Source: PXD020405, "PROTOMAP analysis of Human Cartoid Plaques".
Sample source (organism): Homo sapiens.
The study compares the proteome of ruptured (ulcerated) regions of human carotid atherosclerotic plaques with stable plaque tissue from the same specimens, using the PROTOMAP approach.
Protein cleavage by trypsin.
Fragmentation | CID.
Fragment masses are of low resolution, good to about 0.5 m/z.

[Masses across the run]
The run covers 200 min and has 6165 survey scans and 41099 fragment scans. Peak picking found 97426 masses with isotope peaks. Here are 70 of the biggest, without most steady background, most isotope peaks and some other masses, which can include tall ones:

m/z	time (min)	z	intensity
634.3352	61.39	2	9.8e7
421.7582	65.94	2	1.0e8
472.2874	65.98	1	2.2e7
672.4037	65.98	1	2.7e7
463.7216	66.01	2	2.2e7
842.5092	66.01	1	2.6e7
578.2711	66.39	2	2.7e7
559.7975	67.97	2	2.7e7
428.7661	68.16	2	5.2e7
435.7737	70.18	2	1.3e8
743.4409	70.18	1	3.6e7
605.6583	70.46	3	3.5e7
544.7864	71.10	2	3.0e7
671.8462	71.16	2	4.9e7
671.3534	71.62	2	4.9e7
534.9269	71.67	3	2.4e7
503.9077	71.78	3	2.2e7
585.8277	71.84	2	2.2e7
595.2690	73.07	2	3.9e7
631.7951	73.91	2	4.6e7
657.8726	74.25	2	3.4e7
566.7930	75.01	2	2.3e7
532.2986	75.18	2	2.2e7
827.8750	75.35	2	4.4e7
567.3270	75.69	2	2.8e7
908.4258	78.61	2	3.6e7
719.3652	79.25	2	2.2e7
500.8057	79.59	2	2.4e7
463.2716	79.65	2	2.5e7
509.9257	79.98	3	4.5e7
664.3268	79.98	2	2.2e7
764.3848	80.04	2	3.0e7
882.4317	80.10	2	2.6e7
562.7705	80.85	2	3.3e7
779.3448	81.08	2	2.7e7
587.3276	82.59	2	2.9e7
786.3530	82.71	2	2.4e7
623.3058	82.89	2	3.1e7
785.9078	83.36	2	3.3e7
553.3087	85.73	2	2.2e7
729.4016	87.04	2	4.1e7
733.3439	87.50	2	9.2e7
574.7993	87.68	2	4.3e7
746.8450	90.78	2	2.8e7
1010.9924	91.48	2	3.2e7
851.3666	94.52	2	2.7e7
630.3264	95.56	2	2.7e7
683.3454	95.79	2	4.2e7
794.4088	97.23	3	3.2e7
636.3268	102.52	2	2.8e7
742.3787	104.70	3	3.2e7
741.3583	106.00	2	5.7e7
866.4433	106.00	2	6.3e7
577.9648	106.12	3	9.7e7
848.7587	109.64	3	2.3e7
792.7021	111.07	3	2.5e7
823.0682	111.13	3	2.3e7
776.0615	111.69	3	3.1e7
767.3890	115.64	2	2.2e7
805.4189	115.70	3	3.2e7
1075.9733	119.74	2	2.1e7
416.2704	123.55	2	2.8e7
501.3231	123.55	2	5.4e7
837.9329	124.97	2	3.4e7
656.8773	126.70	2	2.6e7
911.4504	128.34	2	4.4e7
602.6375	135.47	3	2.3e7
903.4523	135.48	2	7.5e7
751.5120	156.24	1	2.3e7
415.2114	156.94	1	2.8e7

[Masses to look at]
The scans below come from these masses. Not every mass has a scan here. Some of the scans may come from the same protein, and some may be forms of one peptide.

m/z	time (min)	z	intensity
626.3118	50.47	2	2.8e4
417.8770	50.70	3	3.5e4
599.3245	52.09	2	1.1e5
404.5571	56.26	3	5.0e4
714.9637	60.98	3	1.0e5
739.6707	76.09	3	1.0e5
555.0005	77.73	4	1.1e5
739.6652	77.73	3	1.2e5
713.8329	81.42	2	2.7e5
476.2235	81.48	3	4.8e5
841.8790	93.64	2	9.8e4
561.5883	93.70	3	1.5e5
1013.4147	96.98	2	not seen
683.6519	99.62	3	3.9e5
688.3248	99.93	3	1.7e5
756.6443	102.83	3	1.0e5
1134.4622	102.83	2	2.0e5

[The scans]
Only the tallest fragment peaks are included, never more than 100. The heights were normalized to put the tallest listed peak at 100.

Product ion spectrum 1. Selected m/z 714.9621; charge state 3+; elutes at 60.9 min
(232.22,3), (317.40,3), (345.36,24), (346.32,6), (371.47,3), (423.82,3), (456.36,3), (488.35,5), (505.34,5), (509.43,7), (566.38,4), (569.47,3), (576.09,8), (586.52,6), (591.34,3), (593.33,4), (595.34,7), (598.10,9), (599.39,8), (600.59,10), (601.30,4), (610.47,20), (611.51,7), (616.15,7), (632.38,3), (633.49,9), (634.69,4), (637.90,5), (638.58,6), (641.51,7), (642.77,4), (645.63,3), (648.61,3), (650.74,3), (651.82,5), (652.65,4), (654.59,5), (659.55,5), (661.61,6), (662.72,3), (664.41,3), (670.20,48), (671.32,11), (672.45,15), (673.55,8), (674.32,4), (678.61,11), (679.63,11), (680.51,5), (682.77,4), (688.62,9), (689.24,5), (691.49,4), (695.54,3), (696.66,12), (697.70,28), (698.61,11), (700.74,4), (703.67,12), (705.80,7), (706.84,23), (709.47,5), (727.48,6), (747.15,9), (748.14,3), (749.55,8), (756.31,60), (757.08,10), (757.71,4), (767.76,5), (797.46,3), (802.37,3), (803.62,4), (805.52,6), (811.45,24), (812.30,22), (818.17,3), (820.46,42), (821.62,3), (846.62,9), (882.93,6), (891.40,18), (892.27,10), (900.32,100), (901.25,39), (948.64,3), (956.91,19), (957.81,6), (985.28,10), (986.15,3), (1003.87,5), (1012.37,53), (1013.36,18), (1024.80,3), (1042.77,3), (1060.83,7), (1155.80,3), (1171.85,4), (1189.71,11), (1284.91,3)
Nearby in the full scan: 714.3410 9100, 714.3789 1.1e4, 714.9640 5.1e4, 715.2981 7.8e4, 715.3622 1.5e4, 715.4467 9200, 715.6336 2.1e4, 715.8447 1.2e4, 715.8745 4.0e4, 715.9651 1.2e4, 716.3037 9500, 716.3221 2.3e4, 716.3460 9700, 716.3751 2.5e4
Hits:
1) C(+71.04)GIC(+57.02)QGDGSSC(+57.02)THVTGNYR, 0.75
2) something else, 0.25
Source protein: ADAMTS-like protein 2 (ADAMTSL2, Q86TH1), if the peptide is right
Identified fragments: 610.47 -> y5, 598.10 -> y10++, 670.20 -> y12++, 727.48 -> y13++, 756.31 -> y14++, 900.32 -> y16++, 600.59 -> y16+++, 956.91 -> y17++, 232.22 -> b2, 345.36 -> b3, 505.34 -> b4, 846.62 -> b16++ or y7, 985.28 -> y18++ or b18++, 611.51 -> y5 iso1

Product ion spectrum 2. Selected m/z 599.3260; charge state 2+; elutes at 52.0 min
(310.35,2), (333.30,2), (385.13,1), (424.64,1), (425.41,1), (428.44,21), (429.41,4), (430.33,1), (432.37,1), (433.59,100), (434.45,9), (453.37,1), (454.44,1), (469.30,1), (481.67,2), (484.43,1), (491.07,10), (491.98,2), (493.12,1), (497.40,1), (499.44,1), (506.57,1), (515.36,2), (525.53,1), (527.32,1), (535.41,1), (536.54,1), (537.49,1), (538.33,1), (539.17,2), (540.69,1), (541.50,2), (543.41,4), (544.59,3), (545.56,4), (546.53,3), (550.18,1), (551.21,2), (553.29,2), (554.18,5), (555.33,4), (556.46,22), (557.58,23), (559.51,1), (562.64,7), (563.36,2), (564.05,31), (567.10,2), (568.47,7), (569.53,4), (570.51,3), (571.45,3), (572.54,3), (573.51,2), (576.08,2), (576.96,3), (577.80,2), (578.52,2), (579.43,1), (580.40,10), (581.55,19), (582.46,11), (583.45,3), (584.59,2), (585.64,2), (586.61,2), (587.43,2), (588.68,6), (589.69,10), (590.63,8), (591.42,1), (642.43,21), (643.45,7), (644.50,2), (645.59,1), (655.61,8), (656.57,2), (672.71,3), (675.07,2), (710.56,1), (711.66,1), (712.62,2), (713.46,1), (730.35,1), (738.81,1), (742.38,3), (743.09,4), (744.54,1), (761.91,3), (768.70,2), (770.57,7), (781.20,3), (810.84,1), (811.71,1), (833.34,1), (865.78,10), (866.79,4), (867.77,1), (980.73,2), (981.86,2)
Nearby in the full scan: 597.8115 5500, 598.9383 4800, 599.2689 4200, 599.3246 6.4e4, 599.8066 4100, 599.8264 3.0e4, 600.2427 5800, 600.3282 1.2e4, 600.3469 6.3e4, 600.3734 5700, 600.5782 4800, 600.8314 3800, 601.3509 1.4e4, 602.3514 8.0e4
Hits:
1) GC(+57.02)DPLVKPVGR, 0.99
Source protein: ADAMTS-like protein 2 (ADAMTSL2, Q86TH1)
Identified fragments: 428.44 -> y4, 556.46 -> y5, 655.61 -> y6, 865.78 -> y8, 433.59 -> y8++, 980.73 -> y9, 491.07 -> y9++, 543.41 -> b5, 642.43 -> b6, 770.57 -> b7, 429.41 -> y4 iso1, 643.45 -> b6 iso1, 656.57 -> y6 iso1, 866.79 -> y8 iso1

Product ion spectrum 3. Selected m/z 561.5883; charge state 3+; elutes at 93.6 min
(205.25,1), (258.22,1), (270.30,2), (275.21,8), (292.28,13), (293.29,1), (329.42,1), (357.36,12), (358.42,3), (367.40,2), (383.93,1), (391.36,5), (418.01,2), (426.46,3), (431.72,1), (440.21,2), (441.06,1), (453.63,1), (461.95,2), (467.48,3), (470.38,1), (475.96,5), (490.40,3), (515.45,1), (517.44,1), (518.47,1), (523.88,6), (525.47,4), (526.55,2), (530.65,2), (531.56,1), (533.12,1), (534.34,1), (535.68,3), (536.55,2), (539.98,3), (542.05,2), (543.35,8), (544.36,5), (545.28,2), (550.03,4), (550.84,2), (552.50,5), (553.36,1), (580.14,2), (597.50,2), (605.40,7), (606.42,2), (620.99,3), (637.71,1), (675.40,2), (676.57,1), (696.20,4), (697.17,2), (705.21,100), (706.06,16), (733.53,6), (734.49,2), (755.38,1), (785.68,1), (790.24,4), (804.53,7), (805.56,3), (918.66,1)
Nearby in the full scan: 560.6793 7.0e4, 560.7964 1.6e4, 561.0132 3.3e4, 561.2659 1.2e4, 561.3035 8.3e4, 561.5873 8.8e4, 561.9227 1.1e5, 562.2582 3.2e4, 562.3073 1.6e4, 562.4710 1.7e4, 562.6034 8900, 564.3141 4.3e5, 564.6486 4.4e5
Hits:
1) NC(+57.02)PAHWLAQDWER, 0.99
Source protein: ADAMTS-like protein 2 (ADAMTSL2, Q86TH1)
Identified fragments: 490.40 -> y3, 605.40 -> y4, 733.53 -> y5, 804.53 -> y6, 552.50 -> y8++, 620.99 -> y9++, 705.21 -> y11++, 275.21 -> b2, 475.96 -> b8++, 539.98 -> b9++, 543.35 -> y8-H2O++, 606.42 -> y4 iso1, 734.49 -> y5 iso1, 805.56 -> y6 iso1

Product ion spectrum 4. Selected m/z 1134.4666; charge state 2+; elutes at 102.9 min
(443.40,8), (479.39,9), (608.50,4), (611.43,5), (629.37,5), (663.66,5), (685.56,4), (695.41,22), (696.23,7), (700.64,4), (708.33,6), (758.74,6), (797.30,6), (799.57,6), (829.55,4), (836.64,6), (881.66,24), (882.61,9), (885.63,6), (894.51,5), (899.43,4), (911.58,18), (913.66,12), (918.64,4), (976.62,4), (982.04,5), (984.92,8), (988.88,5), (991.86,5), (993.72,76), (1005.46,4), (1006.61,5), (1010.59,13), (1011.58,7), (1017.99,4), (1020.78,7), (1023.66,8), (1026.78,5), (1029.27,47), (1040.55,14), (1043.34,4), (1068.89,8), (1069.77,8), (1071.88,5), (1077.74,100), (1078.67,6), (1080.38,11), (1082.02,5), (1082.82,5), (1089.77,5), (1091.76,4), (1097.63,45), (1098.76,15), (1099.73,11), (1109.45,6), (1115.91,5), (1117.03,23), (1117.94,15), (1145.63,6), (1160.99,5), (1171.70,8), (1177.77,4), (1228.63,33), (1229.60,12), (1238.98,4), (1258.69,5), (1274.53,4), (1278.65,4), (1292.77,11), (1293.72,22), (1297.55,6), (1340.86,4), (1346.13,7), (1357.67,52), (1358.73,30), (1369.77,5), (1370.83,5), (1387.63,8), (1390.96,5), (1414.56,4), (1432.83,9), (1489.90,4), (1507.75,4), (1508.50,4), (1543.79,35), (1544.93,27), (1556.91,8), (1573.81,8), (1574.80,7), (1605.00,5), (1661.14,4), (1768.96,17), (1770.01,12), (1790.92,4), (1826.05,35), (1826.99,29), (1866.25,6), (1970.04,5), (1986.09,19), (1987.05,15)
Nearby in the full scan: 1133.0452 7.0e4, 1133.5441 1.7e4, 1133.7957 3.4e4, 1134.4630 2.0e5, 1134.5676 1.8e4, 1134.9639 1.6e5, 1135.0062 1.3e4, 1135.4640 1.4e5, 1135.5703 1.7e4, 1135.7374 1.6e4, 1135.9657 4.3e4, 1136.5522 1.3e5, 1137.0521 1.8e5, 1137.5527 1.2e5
Hits:
1) NPAC(+57.02)GPQWEMSEWSEC(+57.02)TAK, 0.99
Source protein: ADAMTS-like protein 2 (ADAMTSL2, Q86TH1)
Identified fragments: 479.39 -> y4, 608.50 -> y5, 695.41 -> y6, 881.66 -> y7, 1010.59 -> y8, 1097.63 -> y9, 1228.63 -> y10, 1357.67 -> y11, 1543.79 -> y12, 836.64 -> y13++, 1768.96 -> y14, 1826.05 -> y15, 913.66 -> y15++, 1986.09 -> y16, 993.72 -> y16++, 1029.27 -> y17++, 1077.74 -> y18++, 443.40 -> b4, 911.58 -> b8, 1040.55 -> b9, 1171.70 -> b10, 1258.69 -> b11, 1387.63 -> b12, 1573.81 -> b13, 894.51 -> b8-NH3, 1023.66 -> b9-NH3, 1369.77 -> b12-H2O, 696.23 -> y6 iso1, 882.61 -> y7 iso1, 1011.58 -> y8 iso1, 1098.76 -> y9 iso1, 1229.60 -> y10 iso1, 1358.73 -> y11 iso1, 1370.83 -> b12-H2O iso1, 1544.93 -> y12 iso1, 1574.80 -> b13 iso1, 1770.01 -> y14 iso1, 1826.99 -> y15 iso1, 1987.05 -> y16 iso1

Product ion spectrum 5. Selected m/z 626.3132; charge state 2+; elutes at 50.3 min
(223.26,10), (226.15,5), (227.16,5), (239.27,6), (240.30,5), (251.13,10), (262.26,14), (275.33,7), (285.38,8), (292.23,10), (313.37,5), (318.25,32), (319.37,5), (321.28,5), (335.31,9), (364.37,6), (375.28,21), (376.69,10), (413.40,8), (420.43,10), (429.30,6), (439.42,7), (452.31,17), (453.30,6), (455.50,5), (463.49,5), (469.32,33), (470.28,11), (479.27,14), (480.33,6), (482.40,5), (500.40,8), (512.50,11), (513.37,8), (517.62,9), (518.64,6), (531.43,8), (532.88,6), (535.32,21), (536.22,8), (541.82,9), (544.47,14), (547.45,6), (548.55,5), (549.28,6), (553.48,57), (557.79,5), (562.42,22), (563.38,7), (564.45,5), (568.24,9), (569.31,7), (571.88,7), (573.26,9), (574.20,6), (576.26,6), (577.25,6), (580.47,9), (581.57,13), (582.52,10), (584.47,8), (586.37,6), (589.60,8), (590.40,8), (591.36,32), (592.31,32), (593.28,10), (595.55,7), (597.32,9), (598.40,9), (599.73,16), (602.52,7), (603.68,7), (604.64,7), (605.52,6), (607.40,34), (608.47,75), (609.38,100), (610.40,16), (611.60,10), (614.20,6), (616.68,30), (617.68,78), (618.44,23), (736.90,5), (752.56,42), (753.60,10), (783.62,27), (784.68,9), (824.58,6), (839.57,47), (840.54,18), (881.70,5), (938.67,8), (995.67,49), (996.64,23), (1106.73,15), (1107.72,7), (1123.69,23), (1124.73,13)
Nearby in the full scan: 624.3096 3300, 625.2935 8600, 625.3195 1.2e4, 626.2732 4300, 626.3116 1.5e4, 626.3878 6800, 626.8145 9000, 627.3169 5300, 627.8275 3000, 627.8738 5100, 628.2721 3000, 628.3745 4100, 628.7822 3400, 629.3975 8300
Hits:
1) KQGVSPADMYR, 0.99
Source protein: ADAMTS-like protein 2 (ADAMTSL2, Q86TH1)
Identified fragments: 469.32 -> y3, 584.47 -> y4, 752.56 -> y6, 839.57 -> y7, 420.43 -> y7++, 938.67 -> y8, 995.67 -> y9, 1123.69 -> y10, 562.42 -> y10++, 413.40 -> b4, 500.40 -> b5, 783.62 -> b8, 321.28 -> y2-NH3, 239.27 -> b2-H2O, 482.40 -> b5-H2O, 580.47 -> b6-NH3, 617.68 -> parent-H2O++, 470.28 -> y3 iso1, 753.60 -> y6 iso1, 784.68 -> b8 iso1, 840.54 -> y7 iso1, 996.64 -> y9 iso1, 1124.73 -> y10 iso1

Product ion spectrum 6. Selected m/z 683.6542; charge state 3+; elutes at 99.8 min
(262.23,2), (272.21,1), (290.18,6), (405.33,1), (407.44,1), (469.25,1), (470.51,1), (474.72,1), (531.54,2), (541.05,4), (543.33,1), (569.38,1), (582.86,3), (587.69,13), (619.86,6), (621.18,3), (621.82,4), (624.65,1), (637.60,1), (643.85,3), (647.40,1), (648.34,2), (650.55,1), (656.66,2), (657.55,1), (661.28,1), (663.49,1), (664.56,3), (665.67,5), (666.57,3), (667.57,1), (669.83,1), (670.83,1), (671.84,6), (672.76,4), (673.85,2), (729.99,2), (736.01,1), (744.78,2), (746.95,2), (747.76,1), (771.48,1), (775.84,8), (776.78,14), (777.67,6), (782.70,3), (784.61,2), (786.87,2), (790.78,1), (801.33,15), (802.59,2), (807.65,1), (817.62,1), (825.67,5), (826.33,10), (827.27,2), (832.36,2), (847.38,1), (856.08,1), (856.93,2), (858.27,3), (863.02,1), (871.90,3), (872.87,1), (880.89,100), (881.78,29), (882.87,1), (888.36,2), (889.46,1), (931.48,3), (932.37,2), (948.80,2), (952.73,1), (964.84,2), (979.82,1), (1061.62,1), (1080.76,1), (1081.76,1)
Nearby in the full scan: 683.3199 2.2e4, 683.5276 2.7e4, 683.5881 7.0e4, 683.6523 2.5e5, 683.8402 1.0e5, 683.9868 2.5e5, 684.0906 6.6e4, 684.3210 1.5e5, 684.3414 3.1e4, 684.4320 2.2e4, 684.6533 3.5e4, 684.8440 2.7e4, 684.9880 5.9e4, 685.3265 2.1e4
Hits:
1) C(+57.02)EPIGC(+57.02)DGVLFSTHTLDK, 0.99
Source protein: ADAMTS-like protein 2 (ADAMTSL2, Q86TH1)
Identified fragments: 801.33 -> y7, 531.54 -> y9++, 880.89 -> y16++, 587.69 -> y16+++, 290.18 -> b2, 832.36 -> b7, 931.48 -> y8-NH3, 932.37 -> y8-NH3 iso1

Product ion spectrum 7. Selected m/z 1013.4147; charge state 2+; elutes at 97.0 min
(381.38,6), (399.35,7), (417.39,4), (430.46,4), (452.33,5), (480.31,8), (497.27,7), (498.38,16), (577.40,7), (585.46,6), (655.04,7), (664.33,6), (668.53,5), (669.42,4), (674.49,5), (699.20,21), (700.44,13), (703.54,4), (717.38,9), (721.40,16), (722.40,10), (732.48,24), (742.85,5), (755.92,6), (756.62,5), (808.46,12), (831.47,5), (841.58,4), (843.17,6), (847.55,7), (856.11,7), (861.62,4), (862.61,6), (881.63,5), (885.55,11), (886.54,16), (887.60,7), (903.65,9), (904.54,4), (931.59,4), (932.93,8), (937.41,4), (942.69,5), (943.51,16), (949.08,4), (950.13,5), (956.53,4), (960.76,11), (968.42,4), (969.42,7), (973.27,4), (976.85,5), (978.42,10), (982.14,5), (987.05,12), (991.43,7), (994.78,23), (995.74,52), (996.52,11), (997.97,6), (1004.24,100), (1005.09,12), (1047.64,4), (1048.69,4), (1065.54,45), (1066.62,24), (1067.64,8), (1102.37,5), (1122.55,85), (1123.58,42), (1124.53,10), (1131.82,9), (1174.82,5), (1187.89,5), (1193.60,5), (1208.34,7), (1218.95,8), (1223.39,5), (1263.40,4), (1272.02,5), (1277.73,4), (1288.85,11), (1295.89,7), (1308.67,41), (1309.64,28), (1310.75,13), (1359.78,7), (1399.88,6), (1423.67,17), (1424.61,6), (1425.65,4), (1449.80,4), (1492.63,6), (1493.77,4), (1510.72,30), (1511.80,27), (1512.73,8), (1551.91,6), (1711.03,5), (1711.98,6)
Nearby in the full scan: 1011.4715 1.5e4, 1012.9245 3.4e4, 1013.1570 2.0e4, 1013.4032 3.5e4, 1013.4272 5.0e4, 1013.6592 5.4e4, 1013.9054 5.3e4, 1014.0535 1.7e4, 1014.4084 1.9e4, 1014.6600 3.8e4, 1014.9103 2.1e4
Hits:
1) QWTVSDWGPC(+57.02)SGSC(+57.02)GQGR via the M+1 peak, 0.85
2) something else, 0.15
Source protein: ADAMTS-like protein 2 (ADAMTSL2, Q86TH1)
Identified fragments: 417.39 -> y4, 577.40 -> y5, 664.33 -> y6, 721.40 -> y7, 808.46 -> y8, 968.42 -> y9, 1065.54 -> y10, 1122.55 -> y11, 1308.67 -> y12, 1423.67 -> y13, 1510.72 -> y14, 755.92 -> y14++, 856.11 -> y16++, 949.08 -> y17++, 717.38 -> b6, 903.65 -> b7, 1492.63 -> y14-H2O, 497.27 -> b4-H2O, 498.38 -> b4-NH3, 585.46 -> b5-NH3, 885.55 -> b7-H2O, 886.54 -> b7-NH3, 943.51 -> b8-NH3, 1004.24 -> parent-H2O++, 722.40 -> y7 iso1, 887.60 -> b7-NH3 iso1, 904.54 -> b7 iso1, 1066.62 -> y10 iso1, 1123.58 -> y11 iso1, 1309.64 -> y12 iso1, 1424.61 -> y13 iso1, 1493.77 -> y14-H2O iso1, 1511.80 -> y14 iso1

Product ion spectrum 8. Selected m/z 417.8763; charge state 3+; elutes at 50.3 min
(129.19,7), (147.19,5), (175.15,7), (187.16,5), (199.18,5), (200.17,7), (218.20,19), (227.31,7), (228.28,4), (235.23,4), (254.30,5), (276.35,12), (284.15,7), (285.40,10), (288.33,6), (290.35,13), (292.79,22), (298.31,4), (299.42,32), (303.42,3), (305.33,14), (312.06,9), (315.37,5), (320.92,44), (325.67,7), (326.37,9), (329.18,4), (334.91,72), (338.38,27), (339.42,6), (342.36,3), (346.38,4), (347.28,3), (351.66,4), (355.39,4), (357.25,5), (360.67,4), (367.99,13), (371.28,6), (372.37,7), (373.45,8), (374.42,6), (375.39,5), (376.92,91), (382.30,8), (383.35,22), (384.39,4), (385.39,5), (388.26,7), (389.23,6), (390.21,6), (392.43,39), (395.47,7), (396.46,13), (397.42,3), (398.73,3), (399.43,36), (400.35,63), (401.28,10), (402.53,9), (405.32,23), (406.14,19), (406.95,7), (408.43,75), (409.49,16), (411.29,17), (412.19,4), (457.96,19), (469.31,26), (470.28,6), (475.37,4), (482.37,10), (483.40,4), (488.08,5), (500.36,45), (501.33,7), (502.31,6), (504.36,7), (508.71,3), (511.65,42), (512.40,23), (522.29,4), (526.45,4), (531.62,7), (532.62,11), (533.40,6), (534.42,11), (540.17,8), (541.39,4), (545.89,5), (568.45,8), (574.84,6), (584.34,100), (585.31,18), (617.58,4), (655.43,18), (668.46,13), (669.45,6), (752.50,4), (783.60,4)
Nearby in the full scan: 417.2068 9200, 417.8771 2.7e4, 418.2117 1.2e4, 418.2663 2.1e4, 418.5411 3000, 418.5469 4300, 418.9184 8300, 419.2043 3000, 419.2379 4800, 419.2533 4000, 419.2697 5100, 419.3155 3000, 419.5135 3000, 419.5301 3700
Same neutral mass as scan 5, in a different charge state and at about the same time. Recurring here: that scan's b5, y3, y4 and y6.
Hits:
1) KQGVSPADMYR, 0.98
Source protein: ADAMTS-like protein 2 (ADAMTSL2, Q86TH1)
Identified fragments: 175.15 -> y1, 338.38 -> y2, 469.31 -> y3, 584.34 -> y4, 292.79 -> y4++, 655.43 -> y5, 752.50 -> y6, 376.92 -> y6++, 500.36 -> b5, 299.42 -> b6++, 668.46 -> b7, 334.91 -> b7++, 392.43 -> b8++, 457.96 -> b9++, 482.37 -> b5-H2O, 290.35 -> b6-H2O++, 383.35 -> b8-H2O++, 470.28 -> y3 iso1, 483.40 -> b5-H2O iso1, 501.33 -> b5 iso1, 585.31 -> y4 iso1, 669.45 -> b7 iso1

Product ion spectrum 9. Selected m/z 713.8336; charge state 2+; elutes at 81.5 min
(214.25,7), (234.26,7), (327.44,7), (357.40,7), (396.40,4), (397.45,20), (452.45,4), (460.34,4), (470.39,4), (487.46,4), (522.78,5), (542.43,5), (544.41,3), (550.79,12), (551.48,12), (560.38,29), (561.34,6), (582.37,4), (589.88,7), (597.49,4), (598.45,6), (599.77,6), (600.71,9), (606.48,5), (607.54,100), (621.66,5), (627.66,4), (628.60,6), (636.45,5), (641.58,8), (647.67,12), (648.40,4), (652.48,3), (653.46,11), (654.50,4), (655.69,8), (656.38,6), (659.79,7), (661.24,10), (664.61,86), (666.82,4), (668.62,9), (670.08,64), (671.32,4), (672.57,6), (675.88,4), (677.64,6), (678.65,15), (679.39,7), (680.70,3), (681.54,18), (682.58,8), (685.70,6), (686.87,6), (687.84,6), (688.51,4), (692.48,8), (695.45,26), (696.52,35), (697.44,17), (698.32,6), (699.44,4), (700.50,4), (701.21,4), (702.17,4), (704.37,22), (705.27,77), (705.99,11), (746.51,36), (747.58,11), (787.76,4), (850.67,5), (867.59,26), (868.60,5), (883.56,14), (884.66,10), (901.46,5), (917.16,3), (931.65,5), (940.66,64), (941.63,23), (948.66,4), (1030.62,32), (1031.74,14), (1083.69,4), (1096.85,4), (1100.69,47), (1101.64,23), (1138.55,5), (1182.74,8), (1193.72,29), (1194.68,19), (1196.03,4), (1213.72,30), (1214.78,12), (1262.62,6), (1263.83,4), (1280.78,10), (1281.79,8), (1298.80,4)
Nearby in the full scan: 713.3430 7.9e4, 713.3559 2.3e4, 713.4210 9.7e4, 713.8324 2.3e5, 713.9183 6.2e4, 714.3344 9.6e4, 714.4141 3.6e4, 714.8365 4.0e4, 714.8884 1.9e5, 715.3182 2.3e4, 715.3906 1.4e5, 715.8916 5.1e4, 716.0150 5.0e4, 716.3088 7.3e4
Hits:
1) VNLC(+57.02)GHWYYSK, 0.99
Source protein: ADAMTS-like protein 2 (ADAMTSL2, Q86TH1)
Identified fragments: 234.26 -> y2, 397.45 -> y3, 560.38 -> y4, 746.51 -> y5, 883.56 -> y6, 940.66 -> y7, 1100.69 -> y8, 1213.72 -> y9, 607.54 -> y9++, 664.61 -> y10++, 214.25 -> b2, 327.44 -> b3, 487.46 -> b4, 544.41 -> b5, 681.54 -> b6, 867.59 -> b7, 1030.62 -> b8, 1193.72 -> b9, 1280.78 -> b10, 1083.69 -> y8-NH3, 655.69 -> y10-H2O++, 470.39 -> b4-NH3, 653.46 -> a6, 705.27 -> parent-H2O++, 561.34 -> y4 iso1, 682.58 -> b6 iso1, 747.58 -> y5 iso1, 868.60 -> b7 iso1, 941.63 -> y7 iso1, 1031.74 -> b8 iso1, 1101.64 -> y8 iso1, 1194.68 -> b9 iso1, 1214.78 -> y9 iso1, 1281.79 -> b10 iso1

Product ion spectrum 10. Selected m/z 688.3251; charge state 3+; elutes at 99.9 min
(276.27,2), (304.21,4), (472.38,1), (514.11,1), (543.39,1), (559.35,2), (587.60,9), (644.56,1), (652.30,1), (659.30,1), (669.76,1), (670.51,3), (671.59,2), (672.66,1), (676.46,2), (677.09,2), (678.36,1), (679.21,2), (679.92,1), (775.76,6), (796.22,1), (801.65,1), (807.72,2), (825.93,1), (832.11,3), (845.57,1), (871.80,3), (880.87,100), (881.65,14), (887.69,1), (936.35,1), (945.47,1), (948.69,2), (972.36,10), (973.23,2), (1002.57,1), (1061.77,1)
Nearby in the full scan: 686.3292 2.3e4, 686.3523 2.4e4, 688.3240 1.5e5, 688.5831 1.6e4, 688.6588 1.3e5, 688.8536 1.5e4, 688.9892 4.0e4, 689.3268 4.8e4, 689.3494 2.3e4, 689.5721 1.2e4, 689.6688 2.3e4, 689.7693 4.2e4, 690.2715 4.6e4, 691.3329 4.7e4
Hits:
1) C(+57.02)E(+14.02)PIGC(+57.02)DGVLFSTHTLDK, 0.40
2) something else, 0.60
Source protein: ADAMTS-like protein 2 (ADAMTSL2, Q86TH1), if the peptide is right
Identified fragments: 775.76 -> y14++, 832.11 -> y15++, 880.87 -> y16++, 587.60 -> y16+++, 304.21 -> b2, 871.80 -> y16-H2O++

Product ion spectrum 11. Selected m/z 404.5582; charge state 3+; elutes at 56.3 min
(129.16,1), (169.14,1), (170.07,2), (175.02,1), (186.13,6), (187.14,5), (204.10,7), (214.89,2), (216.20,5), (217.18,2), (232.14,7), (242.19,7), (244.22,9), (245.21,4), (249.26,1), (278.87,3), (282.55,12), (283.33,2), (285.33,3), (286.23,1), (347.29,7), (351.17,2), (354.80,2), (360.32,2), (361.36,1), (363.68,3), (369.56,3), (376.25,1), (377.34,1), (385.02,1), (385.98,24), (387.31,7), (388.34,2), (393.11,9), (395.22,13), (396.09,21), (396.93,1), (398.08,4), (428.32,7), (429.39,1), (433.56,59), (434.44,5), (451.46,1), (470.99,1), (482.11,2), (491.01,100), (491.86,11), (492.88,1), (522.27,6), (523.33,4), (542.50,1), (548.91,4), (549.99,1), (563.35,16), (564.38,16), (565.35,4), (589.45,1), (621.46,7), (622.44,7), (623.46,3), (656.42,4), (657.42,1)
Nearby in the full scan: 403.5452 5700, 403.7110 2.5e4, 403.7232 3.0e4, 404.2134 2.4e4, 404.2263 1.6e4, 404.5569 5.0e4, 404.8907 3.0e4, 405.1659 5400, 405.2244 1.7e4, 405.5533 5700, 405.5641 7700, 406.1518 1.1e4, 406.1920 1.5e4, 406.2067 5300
Hits:
1) GC(+71.04)DPLVKPVGR, 0.50
2) something else, 0.50
Source protein: ADAMTS-like protein 2 (ADAMTSL2, Q86TH1), if the peptide is right
Identified fragments: 428.32 -> y4, 278.87 -> y5++, 433.56 -> y8++, 385.98 -> y10+++, 347.29 -> b3, 656.42 -> b6, 393.11 -> b7++, 204.10 -> a2, 491.01 -> y9++ or b9++, 429.39 -> y4 iso1, 657.42 -> b6 iso1

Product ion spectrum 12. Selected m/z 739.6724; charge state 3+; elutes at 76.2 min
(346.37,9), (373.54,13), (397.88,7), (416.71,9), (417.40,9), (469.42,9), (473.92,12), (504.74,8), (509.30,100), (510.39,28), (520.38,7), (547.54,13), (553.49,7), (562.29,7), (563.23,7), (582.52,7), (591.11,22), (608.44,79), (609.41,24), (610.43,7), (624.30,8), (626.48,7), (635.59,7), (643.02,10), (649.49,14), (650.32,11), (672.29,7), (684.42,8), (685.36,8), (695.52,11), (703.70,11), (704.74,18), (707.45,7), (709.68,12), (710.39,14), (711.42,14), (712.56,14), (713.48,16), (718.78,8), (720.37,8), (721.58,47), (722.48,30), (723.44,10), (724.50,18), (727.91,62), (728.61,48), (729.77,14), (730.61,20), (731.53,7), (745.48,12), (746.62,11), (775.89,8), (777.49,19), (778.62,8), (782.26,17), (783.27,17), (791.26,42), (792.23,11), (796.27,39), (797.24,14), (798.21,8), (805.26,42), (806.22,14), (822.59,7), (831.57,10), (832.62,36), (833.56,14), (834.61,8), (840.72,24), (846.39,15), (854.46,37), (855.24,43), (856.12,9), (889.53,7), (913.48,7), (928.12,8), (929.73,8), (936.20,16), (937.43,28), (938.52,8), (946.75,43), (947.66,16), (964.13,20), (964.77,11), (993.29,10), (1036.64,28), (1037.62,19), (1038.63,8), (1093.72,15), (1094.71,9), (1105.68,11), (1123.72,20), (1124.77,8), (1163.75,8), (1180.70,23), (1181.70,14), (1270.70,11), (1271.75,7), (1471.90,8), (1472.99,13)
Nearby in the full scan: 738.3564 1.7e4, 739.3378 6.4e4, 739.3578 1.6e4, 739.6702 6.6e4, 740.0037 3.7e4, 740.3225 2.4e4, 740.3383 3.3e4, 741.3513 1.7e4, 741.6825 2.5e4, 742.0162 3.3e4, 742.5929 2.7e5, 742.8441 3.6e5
Hits:
1) SFREEQC(+57.02)VSFNSHVYNGR via the M+1 peak, 0.99
Source protein: ADAMTS-like protein 2 (ADAMTSL2, Q86TH1)
Identified fragments: 346.37 -> y3, 509.30 -> y4, 608.44 -> y5, 745.48 -> y6, 832.62 -> y7, 946.75 -> y8, 473.92 -> y8++, 1093.72 -> y9, 547.54 -> y9++, 1180.70 -> y10, 591.11 -> y10++, 720.37 -> y12++, 913.48 -> y15++, 520.38 -> b4, 649.49 -> b5, 777.49 -> b6, 937.43 -> b7, 469.42 -> b7++, 1036.64 -> b8, 1123.72 -> b9, 562.29 -> b9++, 1270.70 -> b10, 1471.90 -> b12, 805.26 -> b13++, 854.46 -> b14++, 936.20 -> b15++, 993.29 -> b16++, 1163.75 -> y10-NH3, 553.49 -> b9-H2O++, 796.27 -> b13-H2O++, 510.39 -> y4 iso1, 609.41 -> y5 iso1, 778.62 -> b6 iso1, 833.56 -> y7 iso1, 938.52 -> b7 iso1, 947.66 -> y8 iso1, 1037.62 -> b8 iso1, 1094.71 -> y9 iso1, 1124.77 -> b9 iso1, 1181.70 -> y10 iso1, 1271.75 -> b10 iso1

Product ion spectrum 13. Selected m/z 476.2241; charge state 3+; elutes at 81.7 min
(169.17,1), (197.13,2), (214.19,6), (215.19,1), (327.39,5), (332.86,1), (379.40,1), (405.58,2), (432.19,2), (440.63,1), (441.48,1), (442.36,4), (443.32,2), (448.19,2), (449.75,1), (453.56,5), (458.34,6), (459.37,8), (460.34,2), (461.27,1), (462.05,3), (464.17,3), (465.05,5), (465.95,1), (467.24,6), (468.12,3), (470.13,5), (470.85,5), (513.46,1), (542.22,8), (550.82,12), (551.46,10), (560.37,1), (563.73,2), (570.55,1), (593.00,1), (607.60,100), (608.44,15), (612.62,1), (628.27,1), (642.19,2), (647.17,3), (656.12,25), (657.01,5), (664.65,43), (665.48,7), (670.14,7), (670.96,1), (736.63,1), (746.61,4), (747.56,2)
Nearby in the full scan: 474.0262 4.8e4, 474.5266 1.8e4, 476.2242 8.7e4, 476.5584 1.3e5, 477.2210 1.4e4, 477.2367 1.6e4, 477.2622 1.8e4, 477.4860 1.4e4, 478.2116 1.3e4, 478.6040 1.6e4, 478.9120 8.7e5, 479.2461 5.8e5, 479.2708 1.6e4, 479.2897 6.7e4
The same neutral mass as scan 9, at another charge and at about the same time. Recurring here: that scan's b2, b3, y5, y9++ and y10++.
Hits:
1) VNLC(+57.02)GHWYYSK, 0.99
Source protein: ADAMTS-like protein 2 (ADAMTSL2, Q86TH1)
Identified fragments: 746.61 -> y5, 442.36 -> y6++, 550.82 -> y8++, 607.60 -> y9++, 664.65 -> y10++, 214.19 -> b2, 327.39 -> b3, 197.13 -> b2-NH3, 459.37 -> a4, 747.56 -> y5 iso1

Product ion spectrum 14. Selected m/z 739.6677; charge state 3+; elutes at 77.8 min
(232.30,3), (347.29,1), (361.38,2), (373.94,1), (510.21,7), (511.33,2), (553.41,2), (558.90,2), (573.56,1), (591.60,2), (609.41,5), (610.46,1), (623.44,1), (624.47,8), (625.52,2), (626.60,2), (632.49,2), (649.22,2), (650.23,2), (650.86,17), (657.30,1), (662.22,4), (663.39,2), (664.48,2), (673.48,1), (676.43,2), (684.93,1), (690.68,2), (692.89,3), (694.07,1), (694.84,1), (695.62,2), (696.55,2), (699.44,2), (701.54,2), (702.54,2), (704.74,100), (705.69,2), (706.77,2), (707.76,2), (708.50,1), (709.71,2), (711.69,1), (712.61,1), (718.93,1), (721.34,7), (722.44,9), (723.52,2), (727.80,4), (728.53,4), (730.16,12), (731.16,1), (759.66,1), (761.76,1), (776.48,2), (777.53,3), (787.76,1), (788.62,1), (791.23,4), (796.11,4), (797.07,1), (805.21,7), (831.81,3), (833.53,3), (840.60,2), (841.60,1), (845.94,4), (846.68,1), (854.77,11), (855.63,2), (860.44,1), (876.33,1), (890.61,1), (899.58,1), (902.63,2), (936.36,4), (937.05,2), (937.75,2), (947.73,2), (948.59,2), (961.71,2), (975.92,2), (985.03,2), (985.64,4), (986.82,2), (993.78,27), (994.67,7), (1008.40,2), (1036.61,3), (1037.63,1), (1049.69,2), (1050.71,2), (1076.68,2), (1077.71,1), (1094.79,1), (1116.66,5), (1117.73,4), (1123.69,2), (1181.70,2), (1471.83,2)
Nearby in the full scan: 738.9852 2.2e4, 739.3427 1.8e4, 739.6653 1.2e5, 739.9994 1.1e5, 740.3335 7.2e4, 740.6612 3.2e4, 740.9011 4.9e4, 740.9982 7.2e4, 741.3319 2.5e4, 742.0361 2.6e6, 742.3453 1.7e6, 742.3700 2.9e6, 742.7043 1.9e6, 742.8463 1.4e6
Hits:
1) SFREEQC(+57.02)VSFNSHVYN(+0.98)GR, 0.98
Source protein: ADAMTS-like protein 2 (ADAMTSL2, Q86TH1)
Identified fragments: 232.30 -> y2, 510.21 -> y4, 609.41 -> y5, 833.53 -> y7, 1181.70 -> y10, 591.60 -> y10++, 777.53 -> b6, 1036.61 -> b8, 692.89 -> b11++, 805.21 -> b13++, 854.77 -> b14++, 936.36 -> b15++, 624.47 -> b15+++, 993.78 -> b16++, 728.53 -> y6-H2O, 1076.68 -> y9-H2O, 704.74 -> y17-H2O+++, 553.41 -> b9-H2O++, 796.11 -> b13-H2O++, 511.33 -> y4 iso1, 610.46 -> y5 iso1, 1037.63 -> b8 iso1, 1077.71 -> y9-H2O iso1

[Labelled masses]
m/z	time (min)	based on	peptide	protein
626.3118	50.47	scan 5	KQGVSPADMYR	ADAMTSL2
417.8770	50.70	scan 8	KQGVSPADMYR	ADAMTSL2
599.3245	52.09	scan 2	GC(+57.02)DPLVKPVGR	ADAMTSL2
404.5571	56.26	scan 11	GC(+71.04)DPLVKPVGR (only a guess)	ADAMTSL2, if the peptide is right
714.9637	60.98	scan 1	C(+71.04)GIC(+57.02)QGDGSSC(+57.02)THVTGNYR (uncertain)	ADAMTSL2, if the peptide is right
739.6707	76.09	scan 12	SFREEQC(+57.02)VSFNSHVYNGR via the M+1 peak	ADAMTSL2
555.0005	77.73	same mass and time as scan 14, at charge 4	SFREEQC(+57.02)VSFNSHVYN(+0.98)GR	ADAMTSL2
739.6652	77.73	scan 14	SFREEQC(+57.02)VSFNSHVYN(+0.98)GR	ADAMTSL2
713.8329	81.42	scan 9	VNLC(+57.02)GHWYYSK	ADAMTSL2
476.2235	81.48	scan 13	VNLC(+57.02)GHWYYSK	ADAMTSL2
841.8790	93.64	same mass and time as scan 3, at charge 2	NC(+57.02)PAHWLAQDWER	ADAMTSL2
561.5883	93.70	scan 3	NC(+57.02)PAHWLAQDWER	ADAMTSL2
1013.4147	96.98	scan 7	QWTVSDWGPC(+57.02)SGSC(+57.02)GQGR via the M+1 peak	ADAMTSL2
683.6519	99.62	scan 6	C(+57.02)EPIGC(+57.02)DGVLFSTHTLDK	ADAMTSL2
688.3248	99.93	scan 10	C(+57.02)E(+14.02)PIGC(+57.02)DGVLFSTHTLDK (only a guess)	ADAMTSL2, if the peptide is right
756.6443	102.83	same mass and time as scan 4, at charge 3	NPAC(+57.02)GPQWEMSEWSEC(+57.02)TAK	ADAMTSL2
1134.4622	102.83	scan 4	NPAC(+57.02)GPQWEMSEWSEC(+57.02)TAK	ADAMTSL2

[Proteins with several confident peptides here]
- Scans 2, 3, 4, 5, 6, 7, 8, 9, 12, 13 and 14: 8 peptides of ADAMTS-like protein 2 (ADAMTSL2, Q86TH1). These scans cover residues 111-128, 185-202, 557-567, 682-700, 740-757, 793-805, 889-899 and 930-940 of its 951 residues. Scans 1, 10 and 11 may belong here too.